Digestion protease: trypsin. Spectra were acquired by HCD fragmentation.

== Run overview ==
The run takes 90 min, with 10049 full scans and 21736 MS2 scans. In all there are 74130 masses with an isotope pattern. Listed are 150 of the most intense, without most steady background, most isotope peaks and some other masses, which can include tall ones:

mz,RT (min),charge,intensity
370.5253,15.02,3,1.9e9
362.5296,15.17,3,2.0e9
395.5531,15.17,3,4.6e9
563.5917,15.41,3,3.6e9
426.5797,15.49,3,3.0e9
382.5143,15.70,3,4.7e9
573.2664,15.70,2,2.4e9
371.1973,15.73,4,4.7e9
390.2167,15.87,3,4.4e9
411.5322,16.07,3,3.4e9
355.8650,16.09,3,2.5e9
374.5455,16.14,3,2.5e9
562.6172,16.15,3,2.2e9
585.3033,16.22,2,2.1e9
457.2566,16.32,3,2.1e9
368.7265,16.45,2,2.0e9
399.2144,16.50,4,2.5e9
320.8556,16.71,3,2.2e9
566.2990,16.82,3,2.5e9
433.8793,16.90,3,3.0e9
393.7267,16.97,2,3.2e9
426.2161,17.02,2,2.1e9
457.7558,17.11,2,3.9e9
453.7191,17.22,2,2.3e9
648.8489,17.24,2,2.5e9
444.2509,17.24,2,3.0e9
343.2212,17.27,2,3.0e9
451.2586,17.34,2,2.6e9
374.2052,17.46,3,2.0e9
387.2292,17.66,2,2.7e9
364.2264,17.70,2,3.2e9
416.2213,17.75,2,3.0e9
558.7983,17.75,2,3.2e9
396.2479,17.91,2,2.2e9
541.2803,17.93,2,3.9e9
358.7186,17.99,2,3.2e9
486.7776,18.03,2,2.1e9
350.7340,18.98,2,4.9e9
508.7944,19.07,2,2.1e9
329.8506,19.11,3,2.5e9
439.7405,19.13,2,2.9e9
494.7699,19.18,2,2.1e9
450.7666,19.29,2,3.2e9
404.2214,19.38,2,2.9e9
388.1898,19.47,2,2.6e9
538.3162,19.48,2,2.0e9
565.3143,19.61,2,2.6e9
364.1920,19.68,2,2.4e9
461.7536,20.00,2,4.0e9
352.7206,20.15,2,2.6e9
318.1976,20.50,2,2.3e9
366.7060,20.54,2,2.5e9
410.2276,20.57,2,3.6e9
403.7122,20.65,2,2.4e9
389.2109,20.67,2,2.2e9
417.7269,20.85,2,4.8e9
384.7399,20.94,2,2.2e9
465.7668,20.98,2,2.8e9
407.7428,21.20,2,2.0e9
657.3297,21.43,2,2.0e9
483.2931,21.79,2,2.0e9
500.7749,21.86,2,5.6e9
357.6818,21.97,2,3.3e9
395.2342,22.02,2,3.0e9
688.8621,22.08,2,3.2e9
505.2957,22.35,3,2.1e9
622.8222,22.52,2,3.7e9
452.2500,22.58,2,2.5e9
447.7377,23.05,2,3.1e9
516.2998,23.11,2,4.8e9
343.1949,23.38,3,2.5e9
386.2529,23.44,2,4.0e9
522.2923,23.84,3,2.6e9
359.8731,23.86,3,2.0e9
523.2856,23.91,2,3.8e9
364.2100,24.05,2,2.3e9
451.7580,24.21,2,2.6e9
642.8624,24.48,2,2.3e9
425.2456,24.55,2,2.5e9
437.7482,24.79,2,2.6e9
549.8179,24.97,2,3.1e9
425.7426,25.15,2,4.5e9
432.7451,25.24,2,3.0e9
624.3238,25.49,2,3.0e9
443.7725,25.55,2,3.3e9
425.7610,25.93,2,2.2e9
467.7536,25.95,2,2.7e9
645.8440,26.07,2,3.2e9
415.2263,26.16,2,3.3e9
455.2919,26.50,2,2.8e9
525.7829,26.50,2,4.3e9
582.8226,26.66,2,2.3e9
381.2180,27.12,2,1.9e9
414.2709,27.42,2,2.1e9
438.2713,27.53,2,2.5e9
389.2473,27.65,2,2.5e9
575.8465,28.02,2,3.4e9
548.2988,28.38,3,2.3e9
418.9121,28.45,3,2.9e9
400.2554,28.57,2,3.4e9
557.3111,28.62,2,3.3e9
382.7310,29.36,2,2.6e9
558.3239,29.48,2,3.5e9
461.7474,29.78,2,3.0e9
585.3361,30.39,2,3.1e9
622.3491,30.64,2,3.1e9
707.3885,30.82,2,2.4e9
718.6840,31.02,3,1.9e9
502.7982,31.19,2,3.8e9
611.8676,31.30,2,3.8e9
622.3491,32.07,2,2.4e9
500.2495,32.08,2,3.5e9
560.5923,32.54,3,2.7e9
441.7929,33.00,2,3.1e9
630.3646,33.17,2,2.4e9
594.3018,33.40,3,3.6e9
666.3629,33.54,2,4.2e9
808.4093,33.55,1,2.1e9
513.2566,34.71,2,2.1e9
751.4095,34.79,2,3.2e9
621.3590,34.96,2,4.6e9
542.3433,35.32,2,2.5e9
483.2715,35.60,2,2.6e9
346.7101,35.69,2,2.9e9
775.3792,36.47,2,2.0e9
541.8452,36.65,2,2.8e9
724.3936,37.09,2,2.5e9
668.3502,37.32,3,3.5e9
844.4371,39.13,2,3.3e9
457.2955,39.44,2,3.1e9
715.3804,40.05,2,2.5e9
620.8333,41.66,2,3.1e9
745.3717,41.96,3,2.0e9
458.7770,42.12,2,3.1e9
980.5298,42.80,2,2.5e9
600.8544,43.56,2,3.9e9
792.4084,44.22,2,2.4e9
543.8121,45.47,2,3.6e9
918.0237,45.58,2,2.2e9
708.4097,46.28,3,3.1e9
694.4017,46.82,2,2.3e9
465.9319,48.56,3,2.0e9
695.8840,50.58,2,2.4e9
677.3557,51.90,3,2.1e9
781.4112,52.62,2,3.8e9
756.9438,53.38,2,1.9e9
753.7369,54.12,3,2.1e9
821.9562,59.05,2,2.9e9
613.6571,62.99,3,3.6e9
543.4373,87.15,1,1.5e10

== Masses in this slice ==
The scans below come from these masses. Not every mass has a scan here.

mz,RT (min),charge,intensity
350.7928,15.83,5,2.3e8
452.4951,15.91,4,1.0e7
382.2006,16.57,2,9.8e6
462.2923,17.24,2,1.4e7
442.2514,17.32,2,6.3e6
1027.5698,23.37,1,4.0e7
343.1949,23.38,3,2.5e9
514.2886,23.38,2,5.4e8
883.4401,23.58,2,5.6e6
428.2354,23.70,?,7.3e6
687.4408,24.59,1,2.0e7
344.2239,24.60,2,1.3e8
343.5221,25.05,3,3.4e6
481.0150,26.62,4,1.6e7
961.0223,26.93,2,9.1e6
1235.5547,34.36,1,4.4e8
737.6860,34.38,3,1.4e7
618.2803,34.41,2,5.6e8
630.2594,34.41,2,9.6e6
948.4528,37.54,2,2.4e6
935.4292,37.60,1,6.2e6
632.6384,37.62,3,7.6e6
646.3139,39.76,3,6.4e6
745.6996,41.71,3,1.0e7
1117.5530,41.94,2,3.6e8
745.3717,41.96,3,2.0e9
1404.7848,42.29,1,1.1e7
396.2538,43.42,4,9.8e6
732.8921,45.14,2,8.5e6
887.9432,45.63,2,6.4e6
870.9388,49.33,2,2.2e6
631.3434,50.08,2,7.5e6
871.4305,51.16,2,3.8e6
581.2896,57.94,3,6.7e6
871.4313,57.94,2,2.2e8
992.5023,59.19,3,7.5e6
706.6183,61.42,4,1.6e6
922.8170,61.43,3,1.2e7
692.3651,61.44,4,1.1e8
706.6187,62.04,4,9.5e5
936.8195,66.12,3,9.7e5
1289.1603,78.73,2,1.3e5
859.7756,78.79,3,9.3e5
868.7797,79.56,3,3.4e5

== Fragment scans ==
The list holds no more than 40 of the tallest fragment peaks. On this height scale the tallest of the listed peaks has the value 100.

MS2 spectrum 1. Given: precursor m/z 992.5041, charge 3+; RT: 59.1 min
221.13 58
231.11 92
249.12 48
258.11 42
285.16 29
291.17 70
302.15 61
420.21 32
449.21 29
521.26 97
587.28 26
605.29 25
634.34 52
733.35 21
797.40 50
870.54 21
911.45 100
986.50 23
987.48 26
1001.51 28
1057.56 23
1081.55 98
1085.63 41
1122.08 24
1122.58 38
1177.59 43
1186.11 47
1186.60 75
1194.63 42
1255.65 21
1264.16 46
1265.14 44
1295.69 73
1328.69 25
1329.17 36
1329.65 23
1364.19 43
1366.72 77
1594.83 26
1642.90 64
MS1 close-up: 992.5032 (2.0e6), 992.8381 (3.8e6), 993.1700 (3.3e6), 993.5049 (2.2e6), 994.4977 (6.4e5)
Proposed peptide: FTAEGVQEIDYKDIATLK[Acetyl]NYITESGK (high)
Assigned peaks:
221.13 58 a2
231.11 92 b2-H2O
249.12 48 b2
258.11 42 internal QE
285.16 29 internal K[Acetyl]N
291.17 70 y3
302.15 61 b3-H2O
420.21 32 y4
449.21 29 b4
521.26 97 y5
587.28 26 b6-H2O
605.29 25 b6
634.34 52 y6
733.35 21 b7
797.40 50 y7
870.54 21 unassigned
911.45 100 y8
986.50 23 parent-H2O+++
987.48 26 unassigned
1001.51 28 unassigned
1057.56 23 y18++
1081.55 98 y9
1085.63 41 unassigned
1122.08 24 y19++
1122.58 38 y19++ 13C
1177.59 43 unassigned
1186.11 47 y20++
1186.60 75 y20++ 13C
1194.63 42 y10
1255.65 21 y22-NH3++
1264.16 46 y22++
1265.14 44 unassigned
1295.69 73 y11
1328.69 25 y23++
1329.17 36 unassigned
1329.65 23 unassigned
1364.19 43 y24++
1366.72 77 y12
1594.83 26 y14
1642.90 64 unassigned

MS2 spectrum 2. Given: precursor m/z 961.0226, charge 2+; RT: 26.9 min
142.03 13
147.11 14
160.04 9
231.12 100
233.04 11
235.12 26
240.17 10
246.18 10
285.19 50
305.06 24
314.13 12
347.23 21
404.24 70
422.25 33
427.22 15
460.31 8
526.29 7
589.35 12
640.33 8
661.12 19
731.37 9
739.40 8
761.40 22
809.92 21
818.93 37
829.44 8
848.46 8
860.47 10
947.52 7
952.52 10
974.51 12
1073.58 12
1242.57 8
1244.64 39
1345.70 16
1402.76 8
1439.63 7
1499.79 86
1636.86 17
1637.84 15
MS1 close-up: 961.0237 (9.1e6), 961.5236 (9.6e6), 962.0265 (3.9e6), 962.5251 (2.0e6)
Proposed peptide: VK[Carbamidomethyl]HPSEIVNVGDEITVK (low); else [Carbamidomethyl]-VKHPSEIVNVGDEITVK (very low)
Assigned peaks for the first candidate:
142.03 13 unassigned
147.11 14 y1
160.04 9 unassigned
231.12 100 unassigned
233.04 11 unassigned
235.12 26 internal HP
240.17 10 unassigned
246.18 10 y2
285.19 50 b2
305.06 24 unassigned
314.13 12 internal PSE
347.23 21 y3
404.24 70 b3-H2O
422.25 33 b3
427.22 15 internal PSEI
460.31 8 y4
526.29 7 internal PSEIV
589.35 12 y5
640.33 8 internal PSEIVN
661.12 19 unassigned
731.37 9 b13++
739.40 8 unassigned
761.40 22 y7
809.92 21 y15-H2O++
818.93 37 y15++
829.44 8 unassigned
848.46 8 b7
860.47 10 y8
947.52 7 unassigned
952.52 10 parent-NH3++
974.51 12 y9
1073.58 12 y10
1242.57 8 unassigned
1244.64 39 unassigned
1345.70 16 unassigned
1402.76 8 unassigned
1439.63 7 unassigned
1499.79 86 y14
1636.86 17 y15
1637.84 15 unassigned

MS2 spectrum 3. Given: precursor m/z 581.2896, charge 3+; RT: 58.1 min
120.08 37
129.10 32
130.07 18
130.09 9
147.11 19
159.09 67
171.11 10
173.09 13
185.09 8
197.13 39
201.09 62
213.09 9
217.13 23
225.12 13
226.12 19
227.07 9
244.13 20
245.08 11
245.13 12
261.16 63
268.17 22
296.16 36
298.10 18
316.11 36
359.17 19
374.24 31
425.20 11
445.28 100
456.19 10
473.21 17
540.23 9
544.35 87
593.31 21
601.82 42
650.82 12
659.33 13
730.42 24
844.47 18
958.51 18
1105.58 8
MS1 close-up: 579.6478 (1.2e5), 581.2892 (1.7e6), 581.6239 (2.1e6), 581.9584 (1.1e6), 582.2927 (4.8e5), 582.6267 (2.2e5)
Proposed peptide: [Gln->pyro-Glu]-QLAEDPFNNWVALNK (very high)
Assigned peaks:
120.08 37 imm(F)
129.10 32 y1-H2O
130.07 18 unassigned
130.09 9 y1-NH3
147.11 19 y1
159.09 67 imm(W)
171.11 10 internal VA
173.09 13 internal AE-CO
185.09 8 internal DP-CO
197.13 39 a2
201.09 62 internal AE
213.09 9 internal DP
217.13 23 internal PF-CO
225.12 13 b2
226.12 19 unassigned
227.07 9 internal ED-H2O
244.13 20 y2-NH3
245.08 11 internal ED
245.13 12 internal PF
261.16 63 y2
268.17 22 a3
296.16 36 b3
298.10 18 internal AED-H2O
316.11 36 internal AED
359.17 19 internal PFN
374.24 31 y3
425.20 11 b4
445.28 100 y4
456.19 10 unassigned
473.21 17 internal PFNN
540.23 9 b5
544.35 87 y5
593.31 21 y10-NH3++
601.82 42 y10++
650.82 12 y11-NH3++
659.33 13 y11++
730.42 24 y6
844.47 18 y7
958.51 18 y8
1105.58 8 y9

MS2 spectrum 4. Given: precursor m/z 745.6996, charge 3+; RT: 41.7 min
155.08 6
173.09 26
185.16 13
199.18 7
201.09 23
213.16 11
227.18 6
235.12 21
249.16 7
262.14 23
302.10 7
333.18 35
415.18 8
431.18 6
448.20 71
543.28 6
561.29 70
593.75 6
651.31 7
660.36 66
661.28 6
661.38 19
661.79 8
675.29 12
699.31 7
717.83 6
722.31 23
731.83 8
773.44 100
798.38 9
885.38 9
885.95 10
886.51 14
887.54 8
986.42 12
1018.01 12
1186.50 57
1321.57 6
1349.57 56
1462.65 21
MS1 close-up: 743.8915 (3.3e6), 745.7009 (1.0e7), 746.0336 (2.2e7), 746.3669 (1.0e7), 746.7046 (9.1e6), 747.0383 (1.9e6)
Proposed peptide: AEYTPHVDTGDYIIVLN[Deamidated]ADK (very high)
Assigned peaks:
155.08 6 unassigned
173.09 26 a2
185.16 13 internal IV-CO
199.18 7 internal II-CO
201.09 23 b2
213.16 11 internal IV
227.18 6 internal II
235.12 21 internal PH
249.16 7 unassigned
262.14 23 y2
302.10 7 internal N[Deamidated]AD
333.18 35 y3
415.18 8 internal LN[Deamidated]AD
431.18 6 y4-NH3
448.20 71 y4
543.28 6 y5-H2O
561.29 70 y5
593.75 6 b11++
651.31 7 unassigned
660.36 66 y6
661.28 6 unassigned
661.38 19 unassigned
661.79 8 unassigned
675.29 12 b12++
699.31 7 b6
717.83 6 unassigned
722.31 23 unassigned
731.83 8 b13++
773.44 100 y7
798.38 9 b7
885.38 9 unassigned
885.95 10 y16++
886.51 14 unassigned
887.54 8 unassigned
986.42 12 unassigned
1018.01 12 y18++
1186.50 57 b11
1321.57 6 a12
1349.57 56 b12
1462.65 21 b13

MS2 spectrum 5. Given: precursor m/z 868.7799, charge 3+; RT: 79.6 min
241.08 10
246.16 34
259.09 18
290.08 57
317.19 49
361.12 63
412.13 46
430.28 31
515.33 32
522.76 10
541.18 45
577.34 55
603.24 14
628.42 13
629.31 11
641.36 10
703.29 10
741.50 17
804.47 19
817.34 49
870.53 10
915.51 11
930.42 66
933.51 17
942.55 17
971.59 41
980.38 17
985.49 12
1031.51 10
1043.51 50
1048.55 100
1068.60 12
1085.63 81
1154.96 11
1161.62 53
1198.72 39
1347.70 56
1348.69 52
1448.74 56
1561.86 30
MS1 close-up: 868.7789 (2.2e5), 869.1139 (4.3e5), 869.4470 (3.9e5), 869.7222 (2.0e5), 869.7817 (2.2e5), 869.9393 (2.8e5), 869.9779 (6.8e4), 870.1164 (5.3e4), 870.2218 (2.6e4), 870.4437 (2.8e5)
Proposed peptide: [Carbamyl]-DMALEDVLIITGELDENLFLAAR (moderate)
Assigned peaks:
241.08 10 unassigned
246.16 34 y2
259.09 18 unassigned
290.08 57 b2
317.19 49 y3
361.12 63 b3
412.13 46 unassigned
430.28 31 y4
515.33 32 unassigned
522.76 10 unassigned
541.18 45 unassigned
577.34 55 y5
603.24 14 b5
628.42 13 unassigned
629.31 11 unassigned
641.36 10 unassigned
703.29 10 unassigned
741.50 17 unassigned
804.47 19 y7
817.34 49 b7
870.53 10 unassigned
915.51 11 y8-H2O
930.42 66 b8
933.51 17 y8
942.55 17 unassigned
971.59 41 unassigned
980.38 17 unassigned
985.49 12 unassigned
1031.51 10 y9-NH3
1043.51 50 b9
1048.55 100 y9
1068.60 12 unassigned
1085.63 81 unassigned
1154.96 11 unassigned
1161.62 53 y10
1198.72 39 unassigned
1347.70 56 y12
1348.69 52 unassigned
1448.74 56 y13
1561.86 30 unassigned

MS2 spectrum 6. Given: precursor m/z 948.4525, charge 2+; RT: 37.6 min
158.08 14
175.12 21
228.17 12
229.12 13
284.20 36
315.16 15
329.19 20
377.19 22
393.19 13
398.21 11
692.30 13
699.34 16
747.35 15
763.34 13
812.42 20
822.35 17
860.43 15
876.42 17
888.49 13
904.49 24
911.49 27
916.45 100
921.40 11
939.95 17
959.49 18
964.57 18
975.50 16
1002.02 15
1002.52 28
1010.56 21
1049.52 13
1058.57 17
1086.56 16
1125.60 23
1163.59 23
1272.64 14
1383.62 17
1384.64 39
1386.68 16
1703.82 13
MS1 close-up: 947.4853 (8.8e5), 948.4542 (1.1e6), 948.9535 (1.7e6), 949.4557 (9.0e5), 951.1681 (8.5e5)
Proposed peptide: KGEMNFDVVIASPDAM[Oxidation]R (very high)
Assigned peaks:
158.08 14 unassigned
175.12 21 y1
228.17 12 unassigned
229.12 13 unassigned
284.20 36 unassigned
315.16 15 b3
329.19 20 y3-CH4SO
377.19 22 unassigned
393.19 13 y3
398.21 11 unassigned
692.30 13 y6
699.34 16 y7-CH4SO
747.35 15 unassigned
763.34 13 y7
812.42 20 y8-CH4SO
822.35 17 b7
860.43 15 unassigned
876.42 17 y8
888.49 13 unassigned
904.49 24 unassigned
911.49 27 y9-CH4SO
916.45 100 parent-CH4SO++
921.40 11 b8
939.95 17 parent-NH3++
959.49 18 unassigned
964.57 18 unassigned
975.50 16 y9
1002.02 15 unassigned
1002.52 28 unassigned
1010.56 21 y10-CH4SO
1049.52 13 unassigned
1058.57 17 unassigned
1086.56 16 unassigned
1125.60 23 unassigned
1163.59 23 unassigned
1272.64 14 unassigned
1383.62 17 unassigned
1384.64 39 unassigned
1386.68 16 unassigned
1703.82 13 unassigned

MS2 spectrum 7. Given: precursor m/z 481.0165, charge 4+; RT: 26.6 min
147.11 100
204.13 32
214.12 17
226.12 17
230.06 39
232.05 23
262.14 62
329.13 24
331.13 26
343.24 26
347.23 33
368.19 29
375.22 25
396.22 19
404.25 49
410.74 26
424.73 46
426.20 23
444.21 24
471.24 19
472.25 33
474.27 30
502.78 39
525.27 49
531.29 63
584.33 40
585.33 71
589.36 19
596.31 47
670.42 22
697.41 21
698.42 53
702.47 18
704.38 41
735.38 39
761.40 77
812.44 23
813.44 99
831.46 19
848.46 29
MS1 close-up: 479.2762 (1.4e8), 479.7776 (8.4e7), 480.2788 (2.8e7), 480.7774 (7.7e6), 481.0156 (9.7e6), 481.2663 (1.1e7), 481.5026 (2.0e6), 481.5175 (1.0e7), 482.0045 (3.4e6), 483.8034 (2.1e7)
Proposed peptide: unidentified

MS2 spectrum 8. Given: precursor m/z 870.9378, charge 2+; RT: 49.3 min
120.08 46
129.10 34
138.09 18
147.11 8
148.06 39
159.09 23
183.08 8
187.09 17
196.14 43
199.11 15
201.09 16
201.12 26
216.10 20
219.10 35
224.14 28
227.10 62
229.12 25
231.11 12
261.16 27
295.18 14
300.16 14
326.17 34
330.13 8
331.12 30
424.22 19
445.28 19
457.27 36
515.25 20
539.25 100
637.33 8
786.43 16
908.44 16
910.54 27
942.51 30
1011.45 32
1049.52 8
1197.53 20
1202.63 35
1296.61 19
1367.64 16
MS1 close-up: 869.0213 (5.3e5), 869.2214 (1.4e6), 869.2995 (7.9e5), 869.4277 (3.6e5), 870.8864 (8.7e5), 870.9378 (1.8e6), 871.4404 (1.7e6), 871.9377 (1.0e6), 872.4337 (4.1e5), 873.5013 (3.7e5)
Proposed peptide: QLAED[Dehydrated]PFNNWVALNK (low); else QLAE[Dehydrated]DPFNNWVALNK (very low)
Assigned peaks for the first candidate:
120.08 46 imm(F)
129.10 34 y1-H2O
138.09 18 unassigned
147.11 8 y1
148.06 39 unassigned
159.09 23 imm(W)
183.08 8 unassigned
187.09 17 unassigned
196.14 43 unassigned
199.11 15 unassigned
201.09 16 unassigned
201.12 26 unassigned
216.10 20 unassigned
219.10 35 unassigned
224.14 28 b2-H2O
227.10 62 unassigned
229.12 25 unassigned
231.11 12 unassigned
261.16 27 y2
295.18 14 b3-H2O
300.16 14 unassigned
326.17 34 unassigned
330.13 8 unassigned
331.12 30 unassigned
424.22 19 b4-H2O
445.28 19 y4
457.27 36 unassigned
515.25 20 unassigned
539.25 100 b5
637.33 8 unassigned
786.43 16 unassigned
908.44 16 unassigned
910.54 27 unassigned
942.51 30 unassigned
1011.45 32 b9
1049.52 8 unassigned
1197.53 20 b10
1202.63 35 y10
1296.61 19 b11
1367.64 16 b12

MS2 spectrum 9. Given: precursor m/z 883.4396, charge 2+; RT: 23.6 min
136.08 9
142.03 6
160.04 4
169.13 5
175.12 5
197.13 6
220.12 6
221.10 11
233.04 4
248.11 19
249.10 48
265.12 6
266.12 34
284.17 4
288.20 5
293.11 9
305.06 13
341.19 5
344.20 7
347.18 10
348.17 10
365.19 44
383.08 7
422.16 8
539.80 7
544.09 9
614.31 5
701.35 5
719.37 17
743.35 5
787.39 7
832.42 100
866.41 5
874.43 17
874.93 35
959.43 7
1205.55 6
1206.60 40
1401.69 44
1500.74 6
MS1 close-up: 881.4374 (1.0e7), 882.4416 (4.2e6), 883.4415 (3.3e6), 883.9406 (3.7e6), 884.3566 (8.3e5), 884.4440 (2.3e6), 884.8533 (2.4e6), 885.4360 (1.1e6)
Proposed peptide: QHVPVFVSDE[Carbamidomethyl]MVGHK (very low); else QHVPVFVSDEM[Carbamidomethyl]VGHK (very low); else QHVPVFVSD[Carbamidomethyl]EMVGHK (very low); else QHVPVFVSDEMVGH[Carbamidomethyl]K (very low)
Assigned peaks for the first candidate:
136.08 9 unassigned
142.03 6 unassigned
160.04 4 unassigned
169.13 5 internal VP-CO
175.12 5 unassigned
197.13 6 internal VP
220.12 6 unassigned
221.10 11 unassigned
233.04 4 unassigned
248.11 19 b2-H2O
249.10 48 b2-NH3
265.12 6 unassigned
266.12 34 b2
284.17 4 y2
288.20 5 unassigned
293.11 9 unassigned
305.06 13 unassigned
341.19 5 y3
344.20 7 internal PVF
347.18 10 b3-H2O
348.17 10 b3-NH3
365.19 44 b3
383.08 7 unassigned
422.16 8 unassigned
539.80 7 unassigned
544.09 9 unassigned
614.31 5 unassigned
701.35 5 y12++
719.37 17 unassigned
743.35 5 unassigned
787.39 7 unassigned
832.42 100 unassigned
866.41 5 unassigned
874.43 17 parent-H2O++
874.93 35 parent-NH3++
959.43 7 y8
1205.55 6 y10
1206.60 40 unassigned
1401.69 44 y12
1500.74 6 y13

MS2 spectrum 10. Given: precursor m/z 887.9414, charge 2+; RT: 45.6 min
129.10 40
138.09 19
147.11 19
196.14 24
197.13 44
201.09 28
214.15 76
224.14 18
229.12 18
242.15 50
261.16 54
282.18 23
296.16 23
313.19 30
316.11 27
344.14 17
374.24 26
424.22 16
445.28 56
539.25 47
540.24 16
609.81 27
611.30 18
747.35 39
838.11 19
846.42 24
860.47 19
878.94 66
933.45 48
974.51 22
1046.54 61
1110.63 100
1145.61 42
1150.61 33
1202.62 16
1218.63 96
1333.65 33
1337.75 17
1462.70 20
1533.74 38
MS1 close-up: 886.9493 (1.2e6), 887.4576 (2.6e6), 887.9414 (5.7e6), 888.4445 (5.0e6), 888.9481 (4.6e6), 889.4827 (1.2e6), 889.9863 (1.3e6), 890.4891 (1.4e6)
Against scan 3, this peptide measures about 33.02 Da heavier. Shared peaks include scan 3's y1, y2, y3 and y4.
Proposed peptide: QLAEDPFNNW[Oxidation]VALNK (moderate)
Assigned peaks:
129.10 40 y1-H2O
138.09 19 unassigned
147.11 19 y1
196.14 24 unassigned
197.13 44 unassigned
201.09 28 internal AE
214.15 76 a2
224.14 18 b2-H2O
229.12 18 unassigned
242.15 50 b2
261.16 54 y2
282.18 23 unassigned
296.16 23 b3-NH3
313.19 30 b3
316.11 27 internal AED
344.14 17 unassigned
374.24 26 y3
424.22 16 b4-H2O
445.28 56 y4
539.25 47 b5-H2O
540.24 16 unassigned
609.81 27 y10++
611.30 18 unassigned
747.35 39 unassigned
838.11 19 unassigned
846.42 24 unassigned
860.47 19 y7
878.94 66 parent-H2O++
933.45 48 unassigned
974.51 22 y8
1046.54 61 unassigned
1110.63 100 unassigned
1145.61 42 unassigned
1150.61 33 unassigned
1202.62 16 unassigned
1218.63 96 y10
1333.65 33 y11
1337.75 17 unassigned
1462.70 20 y12
1533.74 38 y13

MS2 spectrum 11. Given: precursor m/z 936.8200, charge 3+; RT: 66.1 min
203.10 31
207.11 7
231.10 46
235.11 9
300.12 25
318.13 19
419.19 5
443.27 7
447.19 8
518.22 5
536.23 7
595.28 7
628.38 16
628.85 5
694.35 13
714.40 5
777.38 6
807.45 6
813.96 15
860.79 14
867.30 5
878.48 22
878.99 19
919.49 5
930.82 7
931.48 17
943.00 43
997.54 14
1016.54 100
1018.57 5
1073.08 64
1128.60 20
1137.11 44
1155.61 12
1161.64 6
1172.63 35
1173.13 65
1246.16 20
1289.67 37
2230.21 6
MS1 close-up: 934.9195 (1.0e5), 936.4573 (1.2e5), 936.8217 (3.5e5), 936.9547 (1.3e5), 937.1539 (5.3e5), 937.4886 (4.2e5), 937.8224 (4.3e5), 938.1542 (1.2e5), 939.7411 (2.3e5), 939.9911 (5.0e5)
Proposed peptide: TESFAQLFEESLK[Acetyl]EIETRPGSIVR (high)
Assigned peaks:
203.10 31 a2
207.11 7 internal SF-CO
231.10 46 b2
235.11 9 internal SF
300.12 25 b3-H2O
318.13 19 b3
419.19 5 unassigned
443.27 7 y8++
447.19 8 b4-H2O
518.22 5 b5-H2O
536.23 7 b5
595.28 7 unassigned
628.38 16 y6
628.85 5 y11++
694.35 13 unassigned
714.40 5 unassigned
777.38 6 b7
807.45 6 unassigned
813.96 15 y14++
860.79 14 unassigned
867.30 5 unassigned
878.48 22 y15++
878.99 19 unassigned
919.49 5 unassigned
930.82 7 parent-H2O+++
931.48 17 unassigned
943.00 43 y16++
997.54 14 y9-NH3
1016.54 100 y17++
1018.57 5 unassigned
1073.08 64 y18++
1128.60 20 y19-NH3++
1137.11 44 y19++
1155.61 12 unassigned
1161.64 6 unassigned
1172.63 35 y20++
1173.13 65 y20++ 13C
1246.16 20 y21++
1289.67 37 y22++
2230.21 6 unassigned

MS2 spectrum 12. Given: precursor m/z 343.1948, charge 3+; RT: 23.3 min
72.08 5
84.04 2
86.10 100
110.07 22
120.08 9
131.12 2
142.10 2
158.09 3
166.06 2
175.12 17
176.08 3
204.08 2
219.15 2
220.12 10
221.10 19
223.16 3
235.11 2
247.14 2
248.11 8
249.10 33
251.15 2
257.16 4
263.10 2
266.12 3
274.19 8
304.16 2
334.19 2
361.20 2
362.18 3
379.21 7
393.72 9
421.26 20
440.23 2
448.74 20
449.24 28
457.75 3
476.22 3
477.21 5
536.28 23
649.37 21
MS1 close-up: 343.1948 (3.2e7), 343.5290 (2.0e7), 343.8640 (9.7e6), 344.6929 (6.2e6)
Proposed peptide: LQHIDFVR (very high)
Assigned peaks:
72.08 5 imm(V)
84.04 2 imm(Q-NH3)
86.10 100 imm(L/I)
110.07 22 imm(H)
120.08 9 imm(F)
131.12 2 unassigned
142.10 2 unassigned
158.09 3 y1-NH3
166.06 2 unassigned
175.12 17 y1
176.08 3 unassigned
204.08 2 unassigned
219.15 2 internal FV-CO
220.12 10 unassigned
221.10 19 unassigned
223.16 3 internal HI-CO
235.11 2 internal DF-CO
247.14 2 internal FV
248.11 8 unassigned
249.10 33 unassigned
251.15 2 internal HI
257.16 4 y2-NH3
263.10 2 internal DF
266.12 3 internal QH
274.19 8 y2
304.16 2 b5++
334.19 2 unassigned
361.20 2 b3-H2O
362.18 3 b3-NH3
379.21 7 b3
393.72 9 y6++
421.26 20 y3
440.23 2 unassigned
448.74 20 y7-H2O++
449.24 28 y7-NH3++
457.75 3 y7++
476.22 3 unassigned
477.21 5 unassigned
536.28 23 y4
649.37 21 y5

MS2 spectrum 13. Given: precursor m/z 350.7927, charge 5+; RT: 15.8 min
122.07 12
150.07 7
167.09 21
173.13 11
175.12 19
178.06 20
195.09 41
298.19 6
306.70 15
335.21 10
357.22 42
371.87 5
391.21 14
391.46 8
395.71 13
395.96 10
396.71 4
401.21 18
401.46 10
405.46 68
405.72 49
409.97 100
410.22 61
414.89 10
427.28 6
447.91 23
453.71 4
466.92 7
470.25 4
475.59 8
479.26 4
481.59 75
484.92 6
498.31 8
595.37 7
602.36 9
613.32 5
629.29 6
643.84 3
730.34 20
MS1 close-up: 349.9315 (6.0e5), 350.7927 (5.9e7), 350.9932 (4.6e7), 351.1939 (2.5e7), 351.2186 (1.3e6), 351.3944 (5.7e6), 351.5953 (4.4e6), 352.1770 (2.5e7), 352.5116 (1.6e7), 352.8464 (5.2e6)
Proposed peptide: unassigned

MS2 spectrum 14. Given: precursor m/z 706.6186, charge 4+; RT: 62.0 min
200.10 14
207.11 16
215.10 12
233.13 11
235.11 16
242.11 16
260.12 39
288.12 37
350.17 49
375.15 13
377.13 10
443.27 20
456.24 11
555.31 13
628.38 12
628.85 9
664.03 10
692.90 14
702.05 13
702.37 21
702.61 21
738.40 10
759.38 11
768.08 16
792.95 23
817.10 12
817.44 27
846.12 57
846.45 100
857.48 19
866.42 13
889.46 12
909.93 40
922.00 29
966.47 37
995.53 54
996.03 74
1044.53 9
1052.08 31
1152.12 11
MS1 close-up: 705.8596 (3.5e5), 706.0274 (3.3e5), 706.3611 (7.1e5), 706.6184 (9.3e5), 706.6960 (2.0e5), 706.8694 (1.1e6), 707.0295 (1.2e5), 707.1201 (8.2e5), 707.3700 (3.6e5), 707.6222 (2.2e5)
Compared with scan 11, this peptide measures about 15.01 Da heavier. The peaks in common include that scan's y6, y8++ and y11++.
Proposed peptide: TE[Carbamidomethyl]SFAQLFEESLKEIETRPGSIVR (low); else [Carbamidomethyl]-TESFAQLFEESLKEIETRPGSIVR (very low)
Assigned peaks for the first candidate:
200.10 14 internal AQ
207.11 16 internal SF-CO
215.10 12 unassigned
233.13 11 unassigned
235.11 16 internal SF
242.11 16 internal PGS
260.12 39 a2
288.12 37 b2
350.17 49 unassigned
375.15 13 b3
377.13 10 unassigned
443.27 20 y8++
456.24 11 unassigned
555.31 13 unassigned
628.38 12 y6
628.85 9 y11++
664.03 10 y17+++
692.90 14 y12++
702.05 13 unassigned
702.37 21 parent-NH3++++
702.61 21 parent-NH3++++ 13C
738.40 10 unassigned
759.38 11 unassigned
768.08 16 y20+++
792.95 23 y14++
817.10 12 y21+++
817.44 27 y21+++ 13C
846.12 57 y22+++
846.45 100 y22+++ 13C
857.48 19 y15++
866.42 13 unassigned
889.46 12 unassigned
909.93 40 unassigned
922.00 29 y16++
966.47 37 unassigned
995.53 54 y17++
996.03 74 y17++ 13C
1044.53 9 unassigned
1052.08 31 y18++
1152.12 11 unassigned

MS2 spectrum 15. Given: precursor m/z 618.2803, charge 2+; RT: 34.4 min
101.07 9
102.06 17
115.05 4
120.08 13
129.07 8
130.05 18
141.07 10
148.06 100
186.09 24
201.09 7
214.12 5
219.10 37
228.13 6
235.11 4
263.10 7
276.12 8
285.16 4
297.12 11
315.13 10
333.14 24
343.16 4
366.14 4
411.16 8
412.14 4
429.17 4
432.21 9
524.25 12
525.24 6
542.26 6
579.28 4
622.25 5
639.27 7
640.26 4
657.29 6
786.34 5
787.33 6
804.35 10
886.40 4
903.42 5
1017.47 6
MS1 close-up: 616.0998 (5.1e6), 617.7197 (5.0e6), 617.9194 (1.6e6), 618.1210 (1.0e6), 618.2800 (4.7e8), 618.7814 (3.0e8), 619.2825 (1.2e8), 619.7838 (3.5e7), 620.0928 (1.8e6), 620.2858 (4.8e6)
Proposed peptide: EGQNLDFVGGAE (very high)
Assigned peaks:
101.07 9 imm(Q)
102.06 17 a1
115.05 4 internal GG
120.08 13 imm(F)
129.07 8 internal GA
130.05 18 y1-H2O
141.07 10 unassigned
148.06 100 y1
186.09 24 internal GQ
201.09 7 y2-H2O
214.12 5 internal VGG
219.10 37 y2
228.13 6 internal NL
235.11 4 internal DF-CO
263.10 7 internal DF
276.12 8 y3
285.16 4 internal VGGA
297.12 11 b3-H2O
315.13 10 b3
333.14 24 y4
343.16 4 internal NLD
366.14 4 unassigned
411.16 8 b4-H2O
412.14 4 b4-NH3
429.17 4 b4
432.21 9 y5
524.25 12 b5-H2O
525.24 6 unassigned
542.26 6 b5
579.28 4 y6
622.25 5 unassigned
639.27 7 b6-H2O
640.26 4 unassigned
657.29 6 b6
786.34 5 b7-H2O
787.33 6 b7-NH3
804.35 10 b7
886.40 4 b8-NH3
903.42 5 b8
1017.47 6 b10

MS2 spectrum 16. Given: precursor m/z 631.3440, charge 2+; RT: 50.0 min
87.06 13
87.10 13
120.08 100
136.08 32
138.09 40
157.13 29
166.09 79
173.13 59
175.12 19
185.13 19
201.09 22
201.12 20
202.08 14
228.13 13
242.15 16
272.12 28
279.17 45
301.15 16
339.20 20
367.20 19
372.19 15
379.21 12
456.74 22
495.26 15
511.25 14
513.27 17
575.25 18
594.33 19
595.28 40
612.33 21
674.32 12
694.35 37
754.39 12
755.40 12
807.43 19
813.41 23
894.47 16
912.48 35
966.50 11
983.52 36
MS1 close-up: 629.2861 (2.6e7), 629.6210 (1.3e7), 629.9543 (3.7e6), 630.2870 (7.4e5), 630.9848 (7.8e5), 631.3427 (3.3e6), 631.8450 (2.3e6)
Proposed peptide: EAAIQVSNVAIF (low); else EAAIQVSNVALF (low)
Assigned peaks for the first candidate:
87.06 13 imm(N)
87.10 13 unassigned
120.08 100 imm(F)
136.08 32 unassigned
138.09 40 unassigned
157.13 29 internal AI-CO
166.09 79 y1
173.13 59 unassigned
175.12 19 unassigned
185.13 19 internal AI
201.09 22 b2
201.12 20 unassigned
202.08 14 internal SN
228.13 13 internal QV
242.15 16 internal IQ
272.12 28 b3
279.17 45 y2
301.15 16 internal VSN
339.20 20 unassigned
367.20 19 b4-H2O
372.19 15 internal SNVA
379.21 12 unassigned
456.74 22 unassigned
495.26 15 b5-H2O
511.25 14 unassigned
513.27 17 b5
575.25 18 unassigned
594.33 19 b6-H2O
595.28 40 unassigned
612.33 21 b6
674.32 12 unassigned
694.35 37 unassigned
754.39 12 unassigned
755.40 12 unassigned
807.43 19 unassigned
813.41 23 b8
894.47 16 b9-H2O
912.48 35 b9
966.50 11 b10-NH3
983.52 36 b10

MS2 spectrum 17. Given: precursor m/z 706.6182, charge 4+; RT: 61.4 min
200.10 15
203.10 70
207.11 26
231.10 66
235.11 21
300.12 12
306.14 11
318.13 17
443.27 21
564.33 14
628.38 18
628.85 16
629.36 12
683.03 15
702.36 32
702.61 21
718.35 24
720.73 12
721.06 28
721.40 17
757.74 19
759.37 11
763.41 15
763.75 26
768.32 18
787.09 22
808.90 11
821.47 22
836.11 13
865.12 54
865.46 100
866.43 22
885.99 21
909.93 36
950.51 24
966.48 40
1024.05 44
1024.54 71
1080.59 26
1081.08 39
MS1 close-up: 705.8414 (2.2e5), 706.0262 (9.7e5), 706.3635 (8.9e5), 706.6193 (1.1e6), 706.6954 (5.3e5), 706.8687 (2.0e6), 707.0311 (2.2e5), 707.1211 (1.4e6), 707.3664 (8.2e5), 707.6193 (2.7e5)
Relative to scan 11, this peptide measures about 15.01 Da heavier. Recurring here: scan 11's b2, b3, y6, y8++ and y11++. Shifted by that mass, divided by the ion's charge: that scan's y14++ to 821.47, y15++ to 885.99, y16++ to 950.51, y17++ to 1024.05, y18++ to 1080.59.
Proposed peptide: TESFAQLFEESLK[Carbamidomethyl]EIETRPGSIVR (moderate); else TESFAQLFEESLKE[Carbamidomethyl]IETRPGSIVR (very low)
Assigned peaks for the first candidate:
200.10 15 internal AQ
203.10 70 a2
207.11 26 internal SF-CO
231.10 66 b2
235.11 21 internal SF
300.12 12 b3-H2O
306.14 11 internal SFA
318.13 17 b3
443.27 21 y8++
564.33 14 y10++
628.38 18 y6
628.85 16 y11++
629.36 12 unassigned
683.03 15 y17+++
702.36 32 parent-NH3++++
702.61 21 parent-NH3++++ 13C
718.35 24 unassigned
720.73 12 y18+++
721.06 28 y18+++ 13C
721.40 17 y12++
757.74 19 unassigned
759.37 11 b7-H2O
763.41 15 y19+++
763.75 26 y19+++ 13C
768.32 18 unassigned
787.09 22 y20+++
808.90 11 unassigned
821.47 22 y14++
836.11 13 y21+++
865.12 54 y22+++
865.46 100 y22+++ 13C
866.43 22 unassigned
885.99 21 y15++
909.93 36 unassigned
950.51 24 y16++
966.48 40 unassigned
1024.05 44 y17++
1024.54 71 y17++ 13C
1080.59 26 y18++
1081.08 39 y18++ 13C

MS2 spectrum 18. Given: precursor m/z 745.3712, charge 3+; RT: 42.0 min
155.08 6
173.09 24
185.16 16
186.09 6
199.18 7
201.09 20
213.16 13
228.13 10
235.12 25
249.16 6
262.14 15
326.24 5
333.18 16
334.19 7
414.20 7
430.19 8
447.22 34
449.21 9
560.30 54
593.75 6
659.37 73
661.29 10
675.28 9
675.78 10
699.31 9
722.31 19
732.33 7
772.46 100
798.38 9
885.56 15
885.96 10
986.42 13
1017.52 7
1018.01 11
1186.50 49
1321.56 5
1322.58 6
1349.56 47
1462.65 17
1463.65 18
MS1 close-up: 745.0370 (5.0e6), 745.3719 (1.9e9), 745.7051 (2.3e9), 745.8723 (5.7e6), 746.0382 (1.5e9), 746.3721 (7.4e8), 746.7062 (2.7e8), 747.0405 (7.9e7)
Relative to scan 4, the neutral mass is about 0.99 Da lighter. Recurring here: scan 4's b7, b11, b11++, b12, b12++, b13, y2 and y3. Shifted by that mass, divided by the ion's charge: that scan's y4 to 447.22, y5 to 560.30, y6 to 659.37, y7 to 772.46, y18++ to 1017.52.
Proposed peptide: AEYTPHVDTGDYIIVLNADK (very high)
Assigned peaks:
155.08 6 unassigned
173.09 24 a2
185.16 16 internal IV-CO
186.09 6 internal NA
199.18 7 unassigned
201.09 20 b2
213.16 13 internal IV
228.13 10 internal LN
235.12 25 internal PH
249.16 6 unassigned
262.14 15 y2
326.24 5 internal IIV
333.18 16 y3
334.19 7 internal PHV
414.20 7 internal LNAD
430.19 8 y4-NH3
447.22 34 y4
449.21 9 internal PHVD
560.30 54 y5
593.75 6 b11++
659.37 73 y6
661.29 10 unassigned
675.28 9 b12++
675.78 10 b12++ 13C
699.31 9 b6
722.31 19 unassigned
732.33 7 unassigned
772.46 100 y7
798.38 9 b7
885.56 15 unassigned
885.96 10 unassigned
986.42 13 unassigned
1017.52 7 y18++
1018.01 11 unassigned
1186.50 49 b11
1321.56 5 a12
1322.58 6 a12 13C
1349.56 47 b12
1462.65 17 b13
1463.65 18 b13 13C

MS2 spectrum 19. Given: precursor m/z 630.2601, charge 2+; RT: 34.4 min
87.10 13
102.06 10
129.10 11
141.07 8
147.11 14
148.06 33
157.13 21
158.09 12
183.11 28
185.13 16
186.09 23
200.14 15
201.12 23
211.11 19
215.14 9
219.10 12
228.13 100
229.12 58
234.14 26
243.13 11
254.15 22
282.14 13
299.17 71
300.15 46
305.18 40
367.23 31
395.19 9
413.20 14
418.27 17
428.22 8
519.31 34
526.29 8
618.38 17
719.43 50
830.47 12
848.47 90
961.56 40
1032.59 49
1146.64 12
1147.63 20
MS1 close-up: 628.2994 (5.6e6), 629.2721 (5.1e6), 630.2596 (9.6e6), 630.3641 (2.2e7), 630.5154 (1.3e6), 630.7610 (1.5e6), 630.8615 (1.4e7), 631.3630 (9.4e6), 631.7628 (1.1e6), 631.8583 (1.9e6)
Proposed peptide: EGQNLDFVGGAE with an aluminium ion in place of three protons (+23.958 Da) (unlocalised) (very low)
Assigned peaks:
87.10 13 unassigned
102.06 10 a1
129.10 11 unassigned
141.07 8 unassigned
147.11 14 unassigned
148.06 33 y1
157.13 21 unassigned
158.09 12 unassigned
183.11 28 unassigned
185.13 16 unassigned
186.09 23 unassigned
200.14 15 unassigned
201.12 23 unassigned
211.11 19 unassigned
215.14 9 unassigned
219.10 12 y2
228.13 100 unassigned
229.12 58 unassigned
234.14 26 unassigned
243.13 11 unassigned
254.15 22 unassigned
282.14 13 unassigned
299.17 71 unassigned
300.15 46 unassigned
305.18 40 unassigned
367.23 31 unassigned
395.19 9 unassigned
413.20 14 unassigned
418.27 17 unassigned
428.22 8 unassigned
519.31 34 unassigned
526.29 8 unassigned
618.38 17 unassigned
719.43 50 unassigned
830.47 12 unassigned
848.47 90 unassigned
961.56 40 unassigned
1032.59 49 unassigned
1146.64 12 unassigned
1147.63 20 unassigned

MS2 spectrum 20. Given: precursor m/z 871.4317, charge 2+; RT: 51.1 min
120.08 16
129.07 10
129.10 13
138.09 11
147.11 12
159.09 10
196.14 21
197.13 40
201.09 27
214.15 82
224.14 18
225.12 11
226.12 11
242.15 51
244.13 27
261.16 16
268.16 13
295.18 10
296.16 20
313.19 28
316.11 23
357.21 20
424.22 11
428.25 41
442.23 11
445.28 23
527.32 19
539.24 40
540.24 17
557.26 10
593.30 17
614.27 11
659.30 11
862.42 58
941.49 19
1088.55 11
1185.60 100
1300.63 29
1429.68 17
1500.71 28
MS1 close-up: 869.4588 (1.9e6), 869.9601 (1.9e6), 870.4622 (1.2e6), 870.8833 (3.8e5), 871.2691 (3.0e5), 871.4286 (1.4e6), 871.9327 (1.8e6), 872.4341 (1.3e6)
Proposed peptide: no peptide assigned

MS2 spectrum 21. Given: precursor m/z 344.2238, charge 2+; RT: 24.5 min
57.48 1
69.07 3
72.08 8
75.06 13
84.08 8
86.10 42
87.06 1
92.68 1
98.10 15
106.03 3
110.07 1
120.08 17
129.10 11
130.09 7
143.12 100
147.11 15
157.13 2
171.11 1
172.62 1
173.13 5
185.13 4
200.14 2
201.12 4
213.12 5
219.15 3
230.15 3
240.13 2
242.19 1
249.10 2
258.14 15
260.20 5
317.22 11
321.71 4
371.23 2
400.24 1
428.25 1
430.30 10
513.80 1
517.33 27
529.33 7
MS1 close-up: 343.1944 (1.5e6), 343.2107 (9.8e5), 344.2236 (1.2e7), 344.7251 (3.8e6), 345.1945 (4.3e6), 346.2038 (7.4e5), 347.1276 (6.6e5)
Proposed peptide: AVSLGLK (high); else LGSVALK (very low)
Assigned peaks for the first candidate:
57.48 1 unassigned
69.07 3 unassigned
72.08 8 imm(V)
75.06 13 unassigned
84.08 8 imm(K-NH3)
86.10 42 imm(L/I)
87.06 1 unassigned
92.68 1 unassigned
98.10 15 unassigned
106.03 3 unassigned
110.07 1 unassigned
120.08 17 unassigned
129.10 11 y1-H2O
130.09 7 y1-NH3
143.12 100 a2
147.11 15 y1
157.13 2 unassigned
171.11 1 b2
172.62 1 unassigned
173.13 5 internal SL-CO
185.13 4 unassigned
200.14 2 unassigned
201.12 4 internal SL
213.12 5 unassigned
219.15 3 unassigned
230.15 3 a3
240.13 2 b3-H2O
242.19 1 y2-H2O
249.10 2 unassigned
258.14 15 b3
260.20 5 y2
317.22 11 y3
321.71 4 unassigned
371.23 2 b4
400.24 1 unassigned
428.25 1 b5
430.30 10 y4
513.80 1 unassigned
517.33 27 y5
529.33 7 unassigned

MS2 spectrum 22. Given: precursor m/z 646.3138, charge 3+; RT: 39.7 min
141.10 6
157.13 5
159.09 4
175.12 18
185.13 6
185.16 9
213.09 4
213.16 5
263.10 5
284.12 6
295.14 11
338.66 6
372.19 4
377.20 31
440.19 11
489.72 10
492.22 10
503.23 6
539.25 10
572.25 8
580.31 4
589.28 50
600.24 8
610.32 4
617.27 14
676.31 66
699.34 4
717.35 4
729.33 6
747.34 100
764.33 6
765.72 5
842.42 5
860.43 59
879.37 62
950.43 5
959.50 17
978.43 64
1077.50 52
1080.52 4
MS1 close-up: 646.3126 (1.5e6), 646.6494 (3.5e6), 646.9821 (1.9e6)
Proposed peptide: [Carbamidomethyl]-KGEMNFDVVIASPDAMR (very low); else K[Carbamidomethyl]GEMNFDVVIASPDAMR (very low); else KGE[Carbamidomethyl]MNFDVVIASPDAMR (very low)
Assigned peaks for the first candidate:
141.10 6 unassigned
157.13 5 internal IA-CO
159.09 4 unassigned
175.12 18 y1
185.13 6 internal IA
185.16 9 internal VI-CO
213.09 4 internal PD
213.16 5 internal VI
263.10 5 internal FD
284.12 6 internal PDA
295.14 11 y5++
338.66 6 y6++
372.19 4 b3
377.20 31 y3
440.19 11 b7++
489.72 10 b8++
492.22 10 y4
503.23 6 b4
539.25 10 b9++
572.25 8 y5-NH3
580.31 4 unassigned
589.28 50 y5
600.24 8 b5-NH3
610.32 4 unassigned
617.27 14 b5
676.31 66 y6
699.34 4 unassigned
717.35 4 unassigned
729.33 6 y7-H2O
747.34 100 y7
764.33 6 b6
765.72 5 unassigned
842.42 5 y8-H2O
860.43 59 y8
879.37 62 b7
950.43 5 unassigned
959.50 17 y9
978.43 64 b8
1077.50 52 b9
1080.52 4 unassigned

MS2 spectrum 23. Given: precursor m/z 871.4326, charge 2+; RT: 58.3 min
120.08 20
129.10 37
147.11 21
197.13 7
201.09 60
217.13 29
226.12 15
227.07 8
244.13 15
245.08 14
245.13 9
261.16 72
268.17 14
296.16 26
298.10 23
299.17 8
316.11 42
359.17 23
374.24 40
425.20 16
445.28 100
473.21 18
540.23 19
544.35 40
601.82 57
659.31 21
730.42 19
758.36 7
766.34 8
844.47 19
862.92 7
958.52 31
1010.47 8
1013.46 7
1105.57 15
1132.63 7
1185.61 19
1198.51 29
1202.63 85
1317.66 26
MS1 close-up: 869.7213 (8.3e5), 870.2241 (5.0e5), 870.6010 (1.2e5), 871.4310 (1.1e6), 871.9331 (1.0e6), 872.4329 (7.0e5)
Same neutral mass as scan 3, in a different charge state and at about the same time. Recurring here: scan 3's y3, y4, y5, y6, y7, y8, y9 and y10++.
Proposed peptide: [Gln->pyro-Glu]-QLAEDPFNNWVALNK (very high)
Assigned peaks:
120.08 20 imm(F)
129.10 37 y1-H2O
147.11 21 y1
197.13 7 a2
201.09 60 internal AE
217.13 29 internal PF-CO
226.12 15 unassigned
227.07 8 internal ED-H2O
244.13 15 y2-NH3
245.08 14 internal ED
245.13 9 internal PF
261.16 72 y2
268.17 14 a3
296.16 26 b3
298.10 23 internal AED-H2O
299.17 8 internal ALN
316.11 42 internal AED
359.17 23 internal PFN
374.24 40 y3
425.20 16 b4
445.28 100 y4
473.21 18 internal PFNN
540.23 19 b5
544.35 40 y5
601.82 57 y10++
659.31 21 unassigned
730.42 19 y6
758.36 7 internal PFNNWV
766.34 8 b7-H2O
844.47 19 y7
862.92 7 parent-NH3++
958.52 31 y8
1010.47 8 unassigned
1013.46 7 unassigned
1105.57 15 y9
1132.63 7 unassigned
1185.61 19 y10-NH3
1198.51 29 b10
1202.63 85 y10
1317.66 26 y11

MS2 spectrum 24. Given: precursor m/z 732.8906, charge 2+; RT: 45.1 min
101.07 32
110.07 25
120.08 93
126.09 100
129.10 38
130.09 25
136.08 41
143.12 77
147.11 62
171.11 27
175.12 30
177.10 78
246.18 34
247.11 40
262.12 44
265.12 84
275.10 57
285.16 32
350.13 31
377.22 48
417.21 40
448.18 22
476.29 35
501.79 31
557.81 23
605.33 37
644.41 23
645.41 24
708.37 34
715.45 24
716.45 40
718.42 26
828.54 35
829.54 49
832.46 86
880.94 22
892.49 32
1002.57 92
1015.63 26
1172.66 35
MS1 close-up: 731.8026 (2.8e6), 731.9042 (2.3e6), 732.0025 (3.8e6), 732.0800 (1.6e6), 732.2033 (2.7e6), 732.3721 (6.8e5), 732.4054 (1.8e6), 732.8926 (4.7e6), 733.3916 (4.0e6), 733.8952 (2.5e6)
Proposed peptide: EYGIK[Acetyl]NLEVMVK (high)
Assigned peaks:
101.07 32 unassigned
110.07 25 unassigned
120.08 93 unassigned
126.09 100 imm(K(ac)-NH3)
129.10 38 y1-H2O
130.09 25 y1-NH3
136.08 41 imm(Y)
143.12 77 imm(K(ac))
147.11 62 y1
171.11 27 internal GI
175.12 30 unassigned
177.10 78 unassigned
246.18 34 y2
247.11 40 unassigned
262.12 44 unassigned
265.12 84 a2
275.10 57 b2-H2O
285.16 32 internal K[Acetyl]N
350.13 31 b3
377.22 48 y3
417.21 40 unassigned
448.18 22 unassigned
476.29 35 y4
501.79 31 y8++
557.81 23 unassigned
605.33 37 y5
644.41 23 unassigned
645.41 24 unassigned
708.37 34 unassigned
715.45 24 unassigned
716.45 40 unassigned
718.42 26 y6
828.54 35 unassigned
829.54 49 unassigned
832.46 86 y7
880.94 22 unassigned
892.49 32 unassigned
1002.57 92 y8
1015.63 26 unassigned
1172.66 35 y10

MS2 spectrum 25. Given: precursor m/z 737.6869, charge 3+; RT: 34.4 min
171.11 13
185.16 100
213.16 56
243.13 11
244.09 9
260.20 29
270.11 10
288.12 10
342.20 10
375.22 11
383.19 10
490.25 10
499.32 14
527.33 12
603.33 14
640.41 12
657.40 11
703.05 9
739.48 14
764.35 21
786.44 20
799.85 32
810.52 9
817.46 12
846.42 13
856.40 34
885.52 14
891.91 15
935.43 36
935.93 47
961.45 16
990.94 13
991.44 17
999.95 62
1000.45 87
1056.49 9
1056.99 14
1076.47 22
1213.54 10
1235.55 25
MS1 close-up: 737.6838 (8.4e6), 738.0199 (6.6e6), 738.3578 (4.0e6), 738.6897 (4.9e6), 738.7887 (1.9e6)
Proposed peptide: VLESAIANAEHN[Deamidated]DGADIDDLK (very high)
Assigned peaks:
171.11 13 unassigned
185.16 100 a2
213.16 56 b2
243.13 11 internal LE
244.09 9 internal DGA
260.20 29 y2
270.11 10 internal ESA-H2O
288.12 10 internal ESA
342.20 10 b3
375.22 11 y3
383.19 10 unassigned
490.25 10 y4
499.32 14 unassigned
527.33 12 unassigned
603.33 14 y5
640.41 12 unassigned
657.40 11 unassigned
703.05 9 unassigned
739.48 14 unassigned
764.35 21 unassigned
786.44 20 unassigned
799.85 32 y15++
810.52 9 unassigned
817.46 12 unassigned
846.42 13 y8
856.40 34 y16++
885.52 14 unassigned
891.91 15 y17++
935.43 36 y18++
935.93 47 y18++ 13C
961.45 16 y9
990.94 13 y19-H2O++
991.44 17 y19-NH3++
999.95 62 y19++
1000.45 87 y19++ 13C
1056.49 9 y20++
1056.99 14 y20++ 13C
1076.47 22 y10
1213.54 10 y11
1235.55 25 unassigned

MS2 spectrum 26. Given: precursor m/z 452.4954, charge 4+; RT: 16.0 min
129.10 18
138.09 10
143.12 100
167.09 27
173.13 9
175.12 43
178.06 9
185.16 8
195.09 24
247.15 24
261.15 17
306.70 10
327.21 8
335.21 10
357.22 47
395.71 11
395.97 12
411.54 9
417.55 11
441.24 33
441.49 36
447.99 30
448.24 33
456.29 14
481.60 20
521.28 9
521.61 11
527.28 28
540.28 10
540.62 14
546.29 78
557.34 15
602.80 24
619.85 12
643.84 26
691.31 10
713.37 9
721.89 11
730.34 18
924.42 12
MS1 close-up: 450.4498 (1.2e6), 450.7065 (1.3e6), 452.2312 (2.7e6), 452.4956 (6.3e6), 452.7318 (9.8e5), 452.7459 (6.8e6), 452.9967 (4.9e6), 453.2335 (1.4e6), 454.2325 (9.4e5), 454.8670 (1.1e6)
Proposed peptide: none found

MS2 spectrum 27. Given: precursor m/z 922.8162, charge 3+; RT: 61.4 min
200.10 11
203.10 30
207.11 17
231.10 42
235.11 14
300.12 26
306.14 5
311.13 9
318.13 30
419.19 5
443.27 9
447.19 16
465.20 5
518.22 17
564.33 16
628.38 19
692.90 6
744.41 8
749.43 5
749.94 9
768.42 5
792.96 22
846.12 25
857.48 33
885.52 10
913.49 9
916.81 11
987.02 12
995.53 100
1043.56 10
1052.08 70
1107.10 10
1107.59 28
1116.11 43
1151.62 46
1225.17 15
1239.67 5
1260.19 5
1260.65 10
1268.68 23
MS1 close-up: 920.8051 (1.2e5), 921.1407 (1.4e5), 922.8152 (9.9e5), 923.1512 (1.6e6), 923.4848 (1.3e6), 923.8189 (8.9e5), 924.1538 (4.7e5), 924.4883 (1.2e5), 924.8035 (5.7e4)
Compared with scan 11, the neutral mass is about 42.01 Da lighter. Recurring here: that scan's b2, b3, y6 and y8++. Shifted by that mass, divided by the ion's charge: that scan's y14++ to 792.96, y15++ to 857.48, y17++ to 995.53, y18++ to 1052.08, y19++ to 1116.11.
Proposed peptide: TESFAQLFEESLKEIETRPGSIVR (very high)
Assigned peaks:
200.10 11 internal AQ
203.10 30 a2
207.11 17 internal SF-CO
231.10 42 b2
235.11 14 internal SF
300.12 26 b3-H2O
306.14 5 internal SFA
311.13 9 unassigned
318.13 30 b3
419.19 5 unassigned
443.27 9 y8++
447.19 16 b4-H2O
465.20 5 b4
518.22 17 b5-H2O
564.33 16 y10++
628.38 19 y6
692.90 6 y12++
744.41 8 unassigned
749.43 5 y13++
749.94 9 y13++ 13C
768.42 5 unassigned
792.96 22 y14++
846.12 25 y22+++
857.48 33 y15++
885.52 10 y8
913.49 9 y16-NH3++
916.81 11 parent-H2O+++
987.02 12 y17-NH3++
995.53 100 y17++
1043.56 10 y18-NH3++
1052.08 70 y18++
1107.10 10 y19-H2O++
1107.59 28 y19-NH3++
1116.11 43 y19++
1151.62 46 y20++
1225.17 15 y21++
1239.67 5 y11-NH3
1260.19 5 unassigned
1260.65 10 unassigned
1268.68 23 y22++

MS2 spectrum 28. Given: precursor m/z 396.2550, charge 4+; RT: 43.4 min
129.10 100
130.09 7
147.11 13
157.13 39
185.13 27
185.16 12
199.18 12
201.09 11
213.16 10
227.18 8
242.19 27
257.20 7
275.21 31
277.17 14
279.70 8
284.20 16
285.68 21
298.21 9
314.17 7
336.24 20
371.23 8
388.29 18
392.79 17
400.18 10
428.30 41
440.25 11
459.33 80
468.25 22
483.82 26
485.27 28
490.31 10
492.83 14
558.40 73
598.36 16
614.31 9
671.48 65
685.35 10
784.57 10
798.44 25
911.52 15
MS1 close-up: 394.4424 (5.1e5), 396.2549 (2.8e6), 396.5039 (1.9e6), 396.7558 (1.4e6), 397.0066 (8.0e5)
Proposed peptide: LKENLEALLVALKK (very high)
Assigned peaks:
129.10 100 y1-H2O
130.09 7 y1-NH3
147.11 13 y1
157.13 39 internal AL-CO
185.13 27 internal AL
185.16 12 internal LV-CO
199.18 12 internal LL-CO
201.09 11 internal EA
213.16 10 internal LV
227.18 8 internal LL
242.19 27 b2
257.20 7 y2-H2O
275.21 31 y2
277.17 14 unassigned
279.70 8 y5++
284.20 16 internal LVA
285.68 21 unassigned
298.21 9 internal ALL
314.17 7 internal LEA
336.24 20 y6++
371.23 8 b3
388.29 18 y3
392.79 17 y7++
400.18 10 unassigned
428.30 41 y8++
440.25 11 unassigned
459.33 80 y4
468.25 22 b4-NH3
483.82 26 y9-H2O++
485.27 28 b4
490.31 10 y13+++
492.83 14 y9++
558.40 73 y5
598.36 16 b5
614.31 9 unassigned
671.48 65 y6
685.35 10 unassigned
784.57 10 y7
798.44 25 b7
911.52 15 b8

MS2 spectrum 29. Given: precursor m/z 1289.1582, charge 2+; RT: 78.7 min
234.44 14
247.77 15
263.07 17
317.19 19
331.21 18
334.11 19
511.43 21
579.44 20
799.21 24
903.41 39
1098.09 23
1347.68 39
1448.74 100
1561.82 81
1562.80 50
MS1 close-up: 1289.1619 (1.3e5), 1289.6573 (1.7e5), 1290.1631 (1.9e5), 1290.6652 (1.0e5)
Proposed peptide: DM[Oxidation]ALEDVLIITGELDENLFLAAR (high)
Assigned peaks:
234.44 14 unassigned
247.77 15 unassigned
263.07 17 b2
317.19 19 y3
331.21 18 unassigned
334.11 19 b3
511.43 21 unassigned
579.44 20 unassigned
799.21 24 unassigned
903.41 39 b8
1098.09 23 unassigned
1347.68 39 y12
1448.74 100 y13
1561.82 81 y14
1562.80 50 unassigned

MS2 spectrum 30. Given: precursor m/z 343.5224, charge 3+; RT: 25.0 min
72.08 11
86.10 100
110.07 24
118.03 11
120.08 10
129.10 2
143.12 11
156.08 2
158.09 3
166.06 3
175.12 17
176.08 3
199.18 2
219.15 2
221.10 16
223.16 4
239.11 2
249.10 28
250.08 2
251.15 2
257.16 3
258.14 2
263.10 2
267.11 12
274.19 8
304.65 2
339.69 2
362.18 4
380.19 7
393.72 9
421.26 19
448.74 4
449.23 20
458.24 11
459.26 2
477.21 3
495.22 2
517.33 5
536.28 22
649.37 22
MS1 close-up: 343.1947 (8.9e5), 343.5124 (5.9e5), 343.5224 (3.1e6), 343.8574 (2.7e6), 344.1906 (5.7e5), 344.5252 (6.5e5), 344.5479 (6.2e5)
Against scan 12, this peptide measures about 0.98 Da heavier. The peaks in common include scan 12's y1, y2, y3, y4, y5 and y6++. Moved by the same mass, divided by the ion's charge: that scan's b3 to 380.19, b5++ to 304.65, y7++ to 458.24.
Proposed peptide: LQ[Deamidated]HIDFVR (very high)
Assigned peaks:
72.08 11 imm(V)
86.10 100 imm(L/I)
110.07 24 imm(H)
118.03 11 unassigned
120.08 10 imm(F)
129.10 2 unassigned
143.12 11 unassigned
156.08 2 unassigned
158.09 3 y1-NH3
166.06 3 unassigned
175.12 17 y1
176.08 3 unassigned
199.18 2 unassigned
219.15 2 unassigned
221.10 16 unassigned
223.16 4 internal HI-CO
239.11 2 internal Q[Deamidated]H-CO
249.10 28 unassigned
250.08 2 unassigned
251.15 2 internal HI
257.16 3 y2-NH3
258.14 2 unassigned
263.10 2 internal DF
267.11 12 internal Q[Deamidated]H
274.19 8 y2
304.65 2 b5++
339.69 2 unassigned
362.18 4 b3-H2O
380.19 7 b3
393.72 9 y6++
421.26 19 y3
448.74 4 unassigned
449.23 20 y7-H2O++
458.24 11 y7++
459.26 2 unassigned
477.21 3 unassigned
495.22 2 internal Q[Deamidated]HID
517.33 5 unassigned
536.28 22 y4
649.37 22 y5

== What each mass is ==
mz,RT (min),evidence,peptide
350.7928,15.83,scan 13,unlabelled
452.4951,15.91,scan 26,unlabelled
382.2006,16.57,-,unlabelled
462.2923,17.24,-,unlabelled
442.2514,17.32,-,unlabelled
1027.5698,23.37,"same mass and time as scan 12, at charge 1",LQHIDFVR
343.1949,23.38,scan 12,LQHIDFVR
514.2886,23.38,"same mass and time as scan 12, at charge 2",LQHIDFVR
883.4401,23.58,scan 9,QHVPVFVSDE[Carbamidomethyl]MVGHK (only a guess)
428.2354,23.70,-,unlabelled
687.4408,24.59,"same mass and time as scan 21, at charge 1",AVSLGLK
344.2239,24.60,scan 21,AVSLGLK
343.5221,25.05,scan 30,LQ[Deamidated]HIDFVR
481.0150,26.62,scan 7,unlabelled
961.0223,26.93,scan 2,VK[Carbamidomethyl]HPSEIVNVGDEITVK (only a guess)
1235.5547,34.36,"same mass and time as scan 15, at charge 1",EGQNLDFVGGAE
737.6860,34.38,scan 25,VLESAIANAEHN[Deamidated]DGADIDDLK
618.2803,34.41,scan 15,EGQNLDFVGGAE
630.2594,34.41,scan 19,EGQNLDFVGGAE + an aluminium ion in place of three protons (+23.958 Da) (site open) (only a guess)
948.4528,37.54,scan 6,KGEMNFDVVIASPDAM[Oxidation]R
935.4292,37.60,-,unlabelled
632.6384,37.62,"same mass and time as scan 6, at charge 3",KGEMNFDVVIASPDAM[Oxidation]R
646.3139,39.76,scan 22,[Carbamidomethyl]-KGEMNFDVVIASPDAMR (only a guess)
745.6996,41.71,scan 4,AEYTPHVDTGDYIIVLN[Deamidated]ADK
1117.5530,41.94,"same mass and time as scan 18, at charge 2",AEYTPHVDTGDYIIVLNADK
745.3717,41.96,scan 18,AEYTPHVDTGDYIIVLNADK
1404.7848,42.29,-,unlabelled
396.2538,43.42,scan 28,LKENLEALLVALKK
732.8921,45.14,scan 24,EYGIK[Acetyl]NLEVMVK
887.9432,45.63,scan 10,QLAEDPFNNW[Oxidation]VALNK (uncertain)
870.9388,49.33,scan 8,QLAED[Dehydrated]PFNNWVALNK (only a guess)
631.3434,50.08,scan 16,EAAIQVSNVAIF (I or L uncertain)
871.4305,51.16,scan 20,unlabelled
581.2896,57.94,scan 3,[Gln->pyro-Glu]-QLAEDPFNNWVALNK
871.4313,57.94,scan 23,[Gln->pyro-Glu]-QLAEDPFNNWVALNK
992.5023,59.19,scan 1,FTAEGVQEIDYKDIATLK[Acetyl]NYITESGK
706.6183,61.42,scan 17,TESFAQLFEESLK[Carbamidomethyl]EIETRPGSIVR (site uncertain)
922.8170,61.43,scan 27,TESFAQLFEESLKEIETRPGSIVR
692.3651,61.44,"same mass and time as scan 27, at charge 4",TESFAQLFEESLKEIETRPGSIVR
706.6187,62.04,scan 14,TE[Carbamidomethyl]SFAQLFEESLKEIETRPGSIVR (uncertain)
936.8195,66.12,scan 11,TESFAQLFEESLK[Acetyl]EIETRPGSIVR
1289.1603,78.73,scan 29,DM[Oxidation]ALEDVLIITGELDENLFLAAR
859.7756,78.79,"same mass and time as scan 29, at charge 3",DM[Oxidation]ALEDVLIITGELDENLFLAAR
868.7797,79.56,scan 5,[Carbamyl]-DMALEDVLIITGELDENLFLAAR (uncertain)